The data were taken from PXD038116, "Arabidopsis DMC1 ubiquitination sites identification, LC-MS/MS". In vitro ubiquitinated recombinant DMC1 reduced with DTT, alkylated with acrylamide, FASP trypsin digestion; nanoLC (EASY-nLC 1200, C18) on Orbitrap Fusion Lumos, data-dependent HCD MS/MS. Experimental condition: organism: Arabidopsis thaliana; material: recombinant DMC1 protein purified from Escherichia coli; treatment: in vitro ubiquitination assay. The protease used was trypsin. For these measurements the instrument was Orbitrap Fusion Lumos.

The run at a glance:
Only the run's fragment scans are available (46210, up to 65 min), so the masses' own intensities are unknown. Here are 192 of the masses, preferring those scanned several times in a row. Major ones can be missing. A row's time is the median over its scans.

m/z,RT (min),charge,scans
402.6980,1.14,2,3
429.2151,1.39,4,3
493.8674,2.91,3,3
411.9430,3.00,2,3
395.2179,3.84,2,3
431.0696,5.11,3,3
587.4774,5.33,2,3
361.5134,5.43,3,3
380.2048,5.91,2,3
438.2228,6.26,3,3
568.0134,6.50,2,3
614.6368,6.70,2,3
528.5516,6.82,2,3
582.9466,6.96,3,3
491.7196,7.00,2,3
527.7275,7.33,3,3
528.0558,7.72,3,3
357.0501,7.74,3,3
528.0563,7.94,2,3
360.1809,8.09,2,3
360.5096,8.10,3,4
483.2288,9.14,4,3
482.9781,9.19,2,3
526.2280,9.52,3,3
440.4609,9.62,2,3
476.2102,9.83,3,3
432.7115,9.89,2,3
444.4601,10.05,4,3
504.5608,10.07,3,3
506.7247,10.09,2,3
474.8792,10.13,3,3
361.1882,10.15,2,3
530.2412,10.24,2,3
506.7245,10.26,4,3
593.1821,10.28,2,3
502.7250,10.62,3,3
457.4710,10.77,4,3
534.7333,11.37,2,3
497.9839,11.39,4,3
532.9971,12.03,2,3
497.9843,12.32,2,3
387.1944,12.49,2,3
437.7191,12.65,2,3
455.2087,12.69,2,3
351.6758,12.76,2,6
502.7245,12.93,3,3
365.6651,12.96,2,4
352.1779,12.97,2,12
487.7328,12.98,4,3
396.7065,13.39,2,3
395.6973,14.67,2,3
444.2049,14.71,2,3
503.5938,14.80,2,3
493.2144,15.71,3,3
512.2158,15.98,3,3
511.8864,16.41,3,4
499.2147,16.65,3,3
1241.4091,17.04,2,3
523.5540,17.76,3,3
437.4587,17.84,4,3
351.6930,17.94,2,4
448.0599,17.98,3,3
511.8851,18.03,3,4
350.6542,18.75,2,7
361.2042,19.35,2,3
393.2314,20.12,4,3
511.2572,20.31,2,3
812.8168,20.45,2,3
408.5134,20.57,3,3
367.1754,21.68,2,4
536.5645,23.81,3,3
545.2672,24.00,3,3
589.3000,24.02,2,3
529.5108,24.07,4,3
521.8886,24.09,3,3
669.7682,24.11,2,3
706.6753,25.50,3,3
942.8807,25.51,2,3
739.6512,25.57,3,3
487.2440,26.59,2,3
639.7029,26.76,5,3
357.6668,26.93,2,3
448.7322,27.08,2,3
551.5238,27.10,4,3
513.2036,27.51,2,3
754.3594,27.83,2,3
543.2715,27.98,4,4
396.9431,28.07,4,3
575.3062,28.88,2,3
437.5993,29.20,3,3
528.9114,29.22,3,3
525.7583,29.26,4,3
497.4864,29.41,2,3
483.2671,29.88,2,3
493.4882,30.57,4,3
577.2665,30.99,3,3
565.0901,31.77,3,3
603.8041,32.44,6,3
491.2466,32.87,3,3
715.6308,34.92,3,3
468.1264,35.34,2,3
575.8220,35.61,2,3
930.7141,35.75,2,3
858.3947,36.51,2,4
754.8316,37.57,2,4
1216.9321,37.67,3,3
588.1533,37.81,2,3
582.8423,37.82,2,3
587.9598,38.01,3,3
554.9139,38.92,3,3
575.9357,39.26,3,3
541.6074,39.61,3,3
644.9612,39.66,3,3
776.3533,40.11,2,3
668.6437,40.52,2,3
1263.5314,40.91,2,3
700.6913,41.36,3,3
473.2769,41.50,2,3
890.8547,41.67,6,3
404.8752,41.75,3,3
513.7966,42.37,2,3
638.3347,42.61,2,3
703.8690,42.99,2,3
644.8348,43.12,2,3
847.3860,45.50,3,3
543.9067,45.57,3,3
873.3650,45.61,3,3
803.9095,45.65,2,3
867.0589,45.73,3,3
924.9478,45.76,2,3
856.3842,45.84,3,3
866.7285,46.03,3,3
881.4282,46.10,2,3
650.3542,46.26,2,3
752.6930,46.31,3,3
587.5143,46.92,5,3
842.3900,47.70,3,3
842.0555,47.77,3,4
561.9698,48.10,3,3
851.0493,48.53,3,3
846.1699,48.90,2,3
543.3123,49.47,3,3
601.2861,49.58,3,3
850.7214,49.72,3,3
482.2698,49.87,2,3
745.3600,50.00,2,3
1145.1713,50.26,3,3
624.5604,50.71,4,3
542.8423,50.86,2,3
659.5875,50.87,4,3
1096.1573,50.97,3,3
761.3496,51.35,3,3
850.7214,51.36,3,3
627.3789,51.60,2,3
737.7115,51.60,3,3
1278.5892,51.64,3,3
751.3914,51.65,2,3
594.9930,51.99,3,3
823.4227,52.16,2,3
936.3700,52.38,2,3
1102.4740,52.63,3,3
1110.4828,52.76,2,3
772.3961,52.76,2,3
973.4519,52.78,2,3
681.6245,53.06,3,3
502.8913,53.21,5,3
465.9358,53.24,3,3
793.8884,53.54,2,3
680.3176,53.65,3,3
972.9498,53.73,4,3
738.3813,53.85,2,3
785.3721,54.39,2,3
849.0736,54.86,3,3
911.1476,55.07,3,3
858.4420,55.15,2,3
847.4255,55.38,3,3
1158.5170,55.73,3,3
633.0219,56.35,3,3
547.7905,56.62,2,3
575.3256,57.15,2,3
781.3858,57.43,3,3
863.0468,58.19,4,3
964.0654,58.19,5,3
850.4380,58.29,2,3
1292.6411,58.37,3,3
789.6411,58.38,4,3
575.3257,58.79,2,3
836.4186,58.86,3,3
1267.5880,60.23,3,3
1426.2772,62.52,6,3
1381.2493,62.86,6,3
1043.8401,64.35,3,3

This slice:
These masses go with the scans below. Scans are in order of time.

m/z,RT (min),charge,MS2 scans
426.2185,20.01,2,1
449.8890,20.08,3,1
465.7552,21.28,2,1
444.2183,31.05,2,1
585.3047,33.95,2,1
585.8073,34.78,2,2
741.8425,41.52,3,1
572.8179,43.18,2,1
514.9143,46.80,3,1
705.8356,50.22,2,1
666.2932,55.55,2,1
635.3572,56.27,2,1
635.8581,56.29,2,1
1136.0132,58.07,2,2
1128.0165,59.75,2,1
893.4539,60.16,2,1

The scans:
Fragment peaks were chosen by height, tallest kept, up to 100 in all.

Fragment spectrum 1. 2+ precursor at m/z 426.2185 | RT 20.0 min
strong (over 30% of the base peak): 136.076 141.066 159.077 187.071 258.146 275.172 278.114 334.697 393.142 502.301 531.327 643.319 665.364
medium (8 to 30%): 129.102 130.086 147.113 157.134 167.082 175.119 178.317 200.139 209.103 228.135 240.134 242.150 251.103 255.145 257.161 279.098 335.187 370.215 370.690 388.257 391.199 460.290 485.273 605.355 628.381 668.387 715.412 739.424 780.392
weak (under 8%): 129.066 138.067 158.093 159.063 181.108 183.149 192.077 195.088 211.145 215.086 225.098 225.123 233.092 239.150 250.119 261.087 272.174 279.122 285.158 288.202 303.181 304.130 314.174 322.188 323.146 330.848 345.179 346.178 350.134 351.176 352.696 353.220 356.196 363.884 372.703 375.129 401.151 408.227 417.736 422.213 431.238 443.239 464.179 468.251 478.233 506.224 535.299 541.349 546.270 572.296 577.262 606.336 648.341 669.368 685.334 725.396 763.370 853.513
Best candidate: ADYNIQK (99%)
What each peak is:
- y1-H2O, 129.102
- y1-NH3, 130.086
- immonium Y, 136.076
- y1, 147.113
- a2, 159.077
- b2, 187.071
- y2-H2O, 257.161
- y2-NH3, 258.146
- y2, 275.172
- b3, 350.134
- internal NIQ, 356.196
- y3, 388.257
- internal YNI, 391.199
- internal DYN, 393.142
- b4, 464.179
- y4-NH3, 485.273
- y4, 502.301
- internal DYNI, 506.224
- b5, 577.262
- y5-NH3, 648.341
- y5, 665.364
- y6-NH3, 763.370
- y6, 780.392

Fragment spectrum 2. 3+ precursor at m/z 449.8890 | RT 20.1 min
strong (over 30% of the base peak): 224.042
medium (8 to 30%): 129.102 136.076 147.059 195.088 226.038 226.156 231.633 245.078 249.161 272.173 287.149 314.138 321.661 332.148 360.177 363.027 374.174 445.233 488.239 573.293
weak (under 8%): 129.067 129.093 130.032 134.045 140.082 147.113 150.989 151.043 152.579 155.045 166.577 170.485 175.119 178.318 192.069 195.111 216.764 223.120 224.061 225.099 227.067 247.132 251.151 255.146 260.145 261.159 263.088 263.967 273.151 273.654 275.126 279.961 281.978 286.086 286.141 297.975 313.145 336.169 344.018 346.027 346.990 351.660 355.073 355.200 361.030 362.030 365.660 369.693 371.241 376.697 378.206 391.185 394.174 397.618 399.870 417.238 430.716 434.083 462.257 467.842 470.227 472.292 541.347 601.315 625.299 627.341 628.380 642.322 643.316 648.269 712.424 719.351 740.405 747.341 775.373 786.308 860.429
Best candidate: HGHLQC(pam)LPKED (99%)
What each peak is:
- y1, 134.045
- b3++, 166.577
- b2, 195.088
- b4++, 223.120
- y2-H2O, 245.078
- y2, 263.088
- b5++, 287.149
- b3-H2O, 314.138
- b3, 332.148
- internal PKE, 355.200
- b6-NH3++, 365.660
- b6++, 374.174
- y3, 391.185
- a4, 417.238
- b7++, 430.716
- b4, 445.233
- y4-H2O, 470.227
- y4, 488.239
- b5, 573.293
- y5, 601.315
- b6, 747.341
- y6, 775.373
- b7, 860.429

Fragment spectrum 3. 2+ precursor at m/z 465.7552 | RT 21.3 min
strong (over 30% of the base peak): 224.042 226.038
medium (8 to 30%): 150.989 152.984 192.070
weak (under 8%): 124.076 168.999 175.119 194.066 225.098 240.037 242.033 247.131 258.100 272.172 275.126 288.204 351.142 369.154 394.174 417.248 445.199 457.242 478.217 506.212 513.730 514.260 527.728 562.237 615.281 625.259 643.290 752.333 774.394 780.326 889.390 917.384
Best candidate: RELDEIR (50%) / ERIDEIR (25%) / DREIELR (10%)
More than one sequence is compatible with the scan.
What each peak is, taking the likeliest candidate:
- y1, 175.119
- y2, 288.204
- y3, 417.248
- precursor-NH3++, 457.242
- b4, 514.260
- y6, 774.394

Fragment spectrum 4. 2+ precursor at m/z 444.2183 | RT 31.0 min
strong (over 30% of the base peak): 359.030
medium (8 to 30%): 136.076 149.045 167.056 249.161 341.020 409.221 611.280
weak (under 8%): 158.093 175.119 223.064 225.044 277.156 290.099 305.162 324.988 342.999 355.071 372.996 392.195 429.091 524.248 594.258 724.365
Best candidate: YISDSFR (99%)
What each peak is:
- immonium Y, 136.076
- y1-NH3, 158.093
- y1, 175.119
- a2, 249.161
- b2, 277.156
- internal SDS, 290.099
- y2-NH3, 305.162
- y3-NH3, 392.195
- y3, 409.221
- y4, 524.248
- y5-NH3, 594.258
- y5, 611.280
- y6, 724.365

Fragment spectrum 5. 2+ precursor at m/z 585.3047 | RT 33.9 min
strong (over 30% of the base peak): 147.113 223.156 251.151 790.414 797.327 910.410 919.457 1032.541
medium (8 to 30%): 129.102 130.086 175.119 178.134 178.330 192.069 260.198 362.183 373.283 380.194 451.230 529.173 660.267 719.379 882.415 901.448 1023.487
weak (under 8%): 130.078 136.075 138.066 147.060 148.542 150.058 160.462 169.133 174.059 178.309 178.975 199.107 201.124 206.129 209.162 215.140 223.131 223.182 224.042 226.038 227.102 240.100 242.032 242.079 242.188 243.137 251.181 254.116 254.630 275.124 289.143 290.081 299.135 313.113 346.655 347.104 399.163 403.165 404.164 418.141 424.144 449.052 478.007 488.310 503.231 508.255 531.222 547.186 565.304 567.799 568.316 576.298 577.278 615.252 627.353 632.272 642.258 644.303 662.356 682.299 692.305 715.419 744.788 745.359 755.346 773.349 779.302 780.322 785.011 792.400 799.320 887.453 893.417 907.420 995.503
Best candidate: HLEAGC(pam)DLLK (99%)
What each peak is:
- y1-H2O, 129.102
- y1-NH3, 130.086
- y1, 147.113
- internal LE-CO, 215.140
- a2, 223.156
- y2-H2O, 242.188
- internal LE, 243.137
- b2, 251.151
- b5++, 254.630
- y2, 260.198
- internal C(pam)D, 290.081
- internal GC(pam)D, 347.104
- b3-H2O, 362.183
- y3, 373.283
- b3, 380.194
- b7++, 399.163
- internal C(pam)DL, 403.165
- internal AGC(pam)D, 418.141
- b4, 451.230
- y4, 488.310
- b5, 508.255
- precursor-H2O++, 576.298
- y5, 662.356
- b6, 682.299
- y6, 719.379
- y7, 790.414
- b7, 797.327
- a8, 882.415
- y8-H2O, 901.448
- b8, 910.410
- y8, 919.457
- a9, 995.503
- b9, 1023.487
- y9, 1032.541

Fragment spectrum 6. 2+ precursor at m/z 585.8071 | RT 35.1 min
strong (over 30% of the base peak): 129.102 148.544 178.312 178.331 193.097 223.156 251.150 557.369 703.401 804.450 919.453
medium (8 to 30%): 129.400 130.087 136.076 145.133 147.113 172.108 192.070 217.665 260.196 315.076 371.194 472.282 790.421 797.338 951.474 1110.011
Best candidate: HLEAGC(pam)DLLK at M+1 (99%)
What each peak is:
- y1-H2O, 129.102
- y1-NH3, 130.087
- y1, 147.113
- a2, 223.156
- b2, 251.150
- y2, 260.196
- internal LEAG, 371.194
- y7, 790.421
- y8, 919.453

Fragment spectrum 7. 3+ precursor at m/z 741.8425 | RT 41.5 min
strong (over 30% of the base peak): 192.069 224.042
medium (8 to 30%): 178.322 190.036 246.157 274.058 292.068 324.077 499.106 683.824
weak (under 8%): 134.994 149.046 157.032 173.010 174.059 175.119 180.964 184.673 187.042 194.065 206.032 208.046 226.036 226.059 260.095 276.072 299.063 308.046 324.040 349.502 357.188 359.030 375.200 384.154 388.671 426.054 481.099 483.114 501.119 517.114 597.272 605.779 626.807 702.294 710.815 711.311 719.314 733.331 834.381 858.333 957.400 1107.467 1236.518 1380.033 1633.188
Best candidate: unidentified

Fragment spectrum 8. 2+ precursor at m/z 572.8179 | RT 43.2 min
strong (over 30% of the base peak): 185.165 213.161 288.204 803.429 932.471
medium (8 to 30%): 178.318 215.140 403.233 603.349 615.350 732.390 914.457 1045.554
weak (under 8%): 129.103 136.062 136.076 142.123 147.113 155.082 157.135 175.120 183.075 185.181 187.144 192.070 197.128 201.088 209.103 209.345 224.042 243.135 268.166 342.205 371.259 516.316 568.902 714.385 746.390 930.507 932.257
Best candidate: VIEAESLDLR (99%)
What each peak is:
- y1, 175.120
- a2, 185.165
- internal EA, 201.088
- b2, 213.161
- internal IE-CO, 215.140
- internal IE, 243.135
- y2, 288.204
- b3, 342.205
- y3, 403.233
- y4, 516.316
- y5, 603.349
- y6-H2O, 714.385
- y6, 732.390
- y7, 803.429
- y8-H2O, 914.457
- y8, 932.471
- y9, 1045.554

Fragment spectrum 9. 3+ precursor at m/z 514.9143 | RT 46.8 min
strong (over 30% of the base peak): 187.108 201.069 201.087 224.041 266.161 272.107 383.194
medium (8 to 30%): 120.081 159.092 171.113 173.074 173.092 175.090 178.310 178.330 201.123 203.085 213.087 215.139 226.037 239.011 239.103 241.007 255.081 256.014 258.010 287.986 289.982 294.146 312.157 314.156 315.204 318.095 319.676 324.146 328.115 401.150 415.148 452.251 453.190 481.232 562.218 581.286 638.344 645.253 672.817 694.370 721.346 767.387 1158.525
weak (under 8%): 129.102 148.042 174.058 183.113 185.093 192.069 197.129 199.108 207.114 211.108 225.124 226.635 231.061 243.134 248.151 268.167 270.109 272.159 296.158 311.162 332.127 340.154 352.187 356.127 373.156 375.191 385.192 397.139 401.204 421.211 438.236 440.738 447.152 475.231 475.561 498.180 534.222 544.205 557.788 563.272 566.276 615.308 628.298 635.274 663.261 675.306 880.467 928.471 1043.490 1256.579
Best candidate: TPDDSFLEWHKPA (99%)
What each peak is:
- immonium F, 120.081
- immonium W, 159.092
- a2, 171.113
- y2, 187.108
- b2, 199.108
- y4++, 226.635
- y5-NH3++, 311.162
- y3, 315.204
- y5++, 319.676
- y6-H2O++, 375.191
- y7++, 440.738
- y12+++, 481.232
- b5-H2O, 498.180
- y9++, 557.788
- y10++, 615.308
- y5, 638.344
- b6-H2O, 645.253
- b6, 663.261
- y11++, 672.817
- y12++, 721.346
- y6, 767.387
- y7, 880.467

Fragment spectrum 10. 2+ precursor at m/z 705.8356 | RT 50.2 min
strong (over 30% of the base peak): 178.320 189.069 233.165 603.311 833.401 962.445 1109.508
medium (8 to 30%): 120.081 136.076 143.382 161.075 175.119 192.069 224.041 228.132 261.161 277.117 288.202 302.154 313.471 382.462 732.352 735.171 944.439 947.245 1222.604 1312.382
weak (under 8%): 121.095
Best candidate: GMLFETEGEELR (99%)
What each peak is:
- immonium F, 120.081
- a2, 161.075
- y1, 175.119
- b2, 189.069
- internal LF-CO, 233.165
- internal LF, 261.161
- internal FE, 277.117
- y2, 288.202
- b3, 302.154
- y5, 603.311
- y6, 732.352
- y7, 833.401
- y8-H2O, 944.439
- y8, 962.445
- y9, 1109.508
- y10, 1222.604

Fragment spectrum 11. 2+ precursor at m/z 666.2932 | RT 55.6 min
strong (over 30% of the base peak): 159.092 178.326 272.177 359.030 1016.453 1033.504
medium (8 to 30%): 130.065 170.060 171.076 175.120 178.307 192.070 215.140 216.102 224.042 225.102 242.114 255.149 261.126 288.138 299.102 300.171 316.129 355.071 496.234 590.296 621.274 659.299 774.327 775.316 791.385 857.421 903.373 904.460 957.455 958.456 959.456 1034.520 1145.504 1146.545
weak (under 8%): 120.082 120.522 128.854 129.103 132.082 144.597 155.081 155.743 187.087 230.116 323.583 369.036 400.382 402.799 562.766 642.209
Best candidate: WELEDYC(pam)FR (99%)
What each peak is:
- immonium F, 120.082
- immonium W, 159.092
- y1, 175.120
- a2, 288.138
- b2, 316.129
- y3, 496.234
- y4, 659.299
- y5, 774.327
- y6, 903.373
- y7, 1016.453
- y8, 1145.504

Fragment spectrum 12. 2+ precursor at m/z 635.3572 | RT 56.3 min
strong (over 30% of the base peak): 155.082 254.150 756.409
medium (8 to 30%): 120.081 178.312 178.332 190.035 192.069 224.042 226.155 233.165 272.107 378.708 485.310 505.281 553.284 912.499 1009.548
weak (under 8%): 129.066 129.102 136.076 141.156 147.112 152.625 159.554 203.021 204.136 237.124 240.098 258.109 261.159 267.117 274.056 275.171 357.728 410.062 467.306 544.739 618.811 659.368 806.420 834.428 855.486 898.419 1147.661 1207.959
Best candidate: LFPGVPC(pam)PLAGK (99%)
What each peak is:
- immonium F, 120.081
- internal AG, 129.066
- y1-H2O, 129.102
- y1, 147.112
- internal PG, 155.082
- y2, 204.136
- a2, 233.165
- internal PGV, 254.150
- b2, 261.159
- internal PC(pam), 272.107
- y3, 275.171
- y7++, 378.708
- y5, 485.310
- y10++, 505.281
- internal PC(pam)PLA, 553.284
- y7, 756.409
- y8, 855.486
- y9, 912.499
- y10, 1009.548

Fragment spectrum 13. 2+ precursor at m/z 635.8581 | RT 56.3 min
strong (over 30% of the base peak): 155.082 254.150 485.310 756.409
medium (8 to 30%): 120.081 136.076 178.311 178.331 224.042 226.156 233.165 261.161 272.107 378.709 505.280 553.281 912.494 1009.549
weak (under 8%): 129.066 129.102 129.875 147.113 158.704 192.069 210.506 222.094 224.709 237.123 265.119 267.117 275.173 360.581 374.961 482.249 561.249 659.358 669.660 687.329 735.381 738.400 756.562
Best candidate: LFPGVPC(pam)PLAGK at M+1 (99%)
What each peak is:
- immonium F, 120.081
- internal AG, 129.066
- y1-H2O, 129.102
- y1, 147.113
- internal PG, 155.082
- a2, 233.165
- internal PGV, 254.150
- b2, 261.161
- internal PC(pam), 272.107
- y3, 275.173
- y7++, 378.709
- y5, 485.310
- y10++, 505.280
- internal PC(pam)PLA, 553.281
- y6, 659.358
- y7, 756.409
- y9, 912.494
- y10, 1009.549

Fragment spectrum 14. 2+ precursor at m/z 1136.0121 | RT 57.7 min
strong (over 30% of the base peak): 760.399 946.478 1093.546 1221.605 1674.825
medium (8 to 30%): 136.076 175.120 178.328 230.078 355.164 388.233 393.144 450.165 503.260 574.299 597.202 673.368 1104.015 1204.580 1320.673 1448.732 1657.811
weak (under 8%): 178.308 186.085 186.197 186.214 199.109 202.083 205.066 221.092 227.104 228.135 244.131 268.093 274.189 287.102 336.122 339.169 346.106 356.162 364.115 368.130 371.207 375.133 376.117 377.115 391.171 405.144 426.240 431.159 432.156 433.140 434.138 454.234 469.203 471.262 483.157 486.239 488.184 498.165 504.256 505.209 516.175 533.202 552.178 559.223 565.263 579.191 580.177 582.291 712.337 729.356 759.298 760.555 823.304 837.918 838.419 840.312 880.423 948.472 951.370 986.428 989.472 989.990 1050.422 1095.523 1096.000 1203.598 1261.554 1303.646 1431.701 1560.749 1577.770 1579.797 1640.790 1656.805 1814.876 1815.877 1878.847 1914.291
Best candidate: NDYGM(ox)PEQVQFWSVADNVR (99%)
What each peak is:
- immonium Y, 136.076
- y1, 175.120
- internal PE-CO, 199.109
- a2, 202.083
- internal GM(ox), 205.066
- internal YG, 221.092
- internal PE, 227.104
- internal QV, 228.135
- b2, 230.078
- y2, 274.189
- internal DYG, 336.122
- internal PEQ, 355.164
- internal YGM(ox), 368.130
- y3-NH3, 371.207
- b3-H2O, 375.133
- b3-NH3, 376.117
- y3, 388.233
- b3, 393.144
- internal GM(ox)PE, 431.159
- b4-H2O, 432.156
- b4-NH3, 433.140
- b4, 450.165
- internal PEQV, 454.234
- internal DYGM(ox), 483.157
- y4-NH3, 486.239
- y4, 503.260
- b5-CH4SO, 533.202
- y5, 574.299
- b5-H2O, 579.191
- b5-NH3, 580.177
- internal PEQVQ, 582.291
- b5, 597.202
- y6, 673.368
- internal PEQVQF, 729.356
- b7-CH4SO, 759.298
- y7, 760.399
- b7, 823.304
- y14++, 837.918
- y14++ isotope, 838.419
- y8, 946.478
- b8, 951.370
- b9-CH4SO, 986.428
- b9, 1050.422
- y9, 1093.546
- precursor-CH4SO++, 1104.015
- y10-H2O, 1203.598
- y10-NH3, 1204.580
- y10, 1221.605
- b11-CH4SO, 1261.554
- y11-NH3, 1303.646
- y11, 1320.673
- y12-NH3, 1431.701
- y12, 1448.732
- y13-NH3, 1560.749
- y13, 1577.770
- y14-H2O, 1656.805
- y14-NH3, 1657.811
- y14, 1674.825

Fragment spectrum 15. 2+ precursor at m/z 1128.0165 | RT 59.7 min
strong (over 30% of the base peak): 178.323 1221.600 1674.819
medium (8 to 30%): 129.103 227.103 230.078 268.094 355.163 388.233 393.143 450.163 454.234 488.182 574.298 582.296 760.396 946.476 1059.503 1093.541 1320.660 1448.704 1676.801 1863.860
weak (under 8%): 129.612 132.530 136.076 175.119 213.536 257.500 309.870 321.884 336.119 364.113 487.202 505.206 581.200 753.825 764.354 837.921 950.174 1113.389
Against scan 14, the neutral mass is about 15.99 Da lighter. Shared peaks include scan 14's y7, y8, y9, y10, y11, y12, y14 and y14++. Moved by the same mass: that scan's b5 to 581.200.
Best candidate: NDYGMPEQVQFWSVADNVR (99%)
What each peak is:
- immonium Y, 136.076
- y1, 175.119
- internal PE, 227.103
- b2, 230.078
- internal DYG, 336.119
- internal PEQ, 355.163
- y3, 388.233
- b3, 393.143
- b4, 450.163
- internal PEQV, 454.234
- y5, 574.298
- b5, 581.200
- y7, 760.396
- y14++, 837.921
- y8, 946.476
- y9, 1093.541
- y10, 1221.600
- y11, 1320.660
- y12, 1448.704
- y14, 1674.819

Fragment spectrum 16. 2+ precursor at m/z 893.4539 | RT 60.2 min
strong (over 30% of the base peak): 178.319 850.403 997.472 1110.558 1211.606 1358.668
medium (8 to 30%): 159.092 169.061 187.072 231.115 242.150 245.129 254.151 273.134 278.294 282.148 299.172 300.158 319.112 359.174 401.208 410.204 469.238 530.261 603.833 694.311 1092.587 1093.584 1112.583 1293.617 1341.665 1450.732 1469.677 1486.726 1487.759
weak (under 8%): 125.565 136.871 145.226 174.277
Best candidate: EGLQFTLFRPFNWM (90%)
What each peak is:
- immonium W, 159.092
- b2-H2O, 169.061
- b2, 187.072
- internal LQ, 242.150
- internal PF, 245.129
- b3-H2O, 282.148
- internal GLQ, 299.172
- b3, 300.158
- internal PFN, 359.174
- b4-H2O, 410.204
- y6, 850.403
- y7, 997.472
- b9, 1092.587
- b9 isotope, 1093.584
- y8, 1110.558
- y9, 1211.606
- y10, 1358.668
- y11, 1486.726

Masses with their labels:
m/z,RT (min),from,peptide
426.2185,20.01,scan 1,ADYNIQK
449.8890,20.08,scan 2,HGHLQC(pam)LPKED
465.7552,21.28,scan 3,RELDEIR (uncertain)
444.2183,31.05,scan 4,YISDSFR
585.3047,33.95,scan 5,HLEAGC(pam)DLLK
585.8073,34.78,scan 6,HLEAGC(pam)DLLK at M+1
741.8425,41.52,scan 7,unassigned
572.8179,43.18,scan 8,VIEAESLDLR
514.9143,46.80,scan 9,TPDDSFLEWHKPA
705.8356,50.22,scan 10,GMLFETEGEELR
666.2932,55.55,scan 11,WELEDYC(pam)FR
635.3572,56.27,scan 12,LFPGVPC(pam)PLAGK
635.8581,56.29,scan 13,LFPGVPC(pam)PLAGK at M+1
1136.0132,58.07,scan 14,NDYGM(ox)PEQVQFWSVADNVR
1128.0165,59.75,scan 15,NDYGMPEQVQFWSVADNVR
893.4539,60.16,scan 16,EGLQFTLFRPFNWM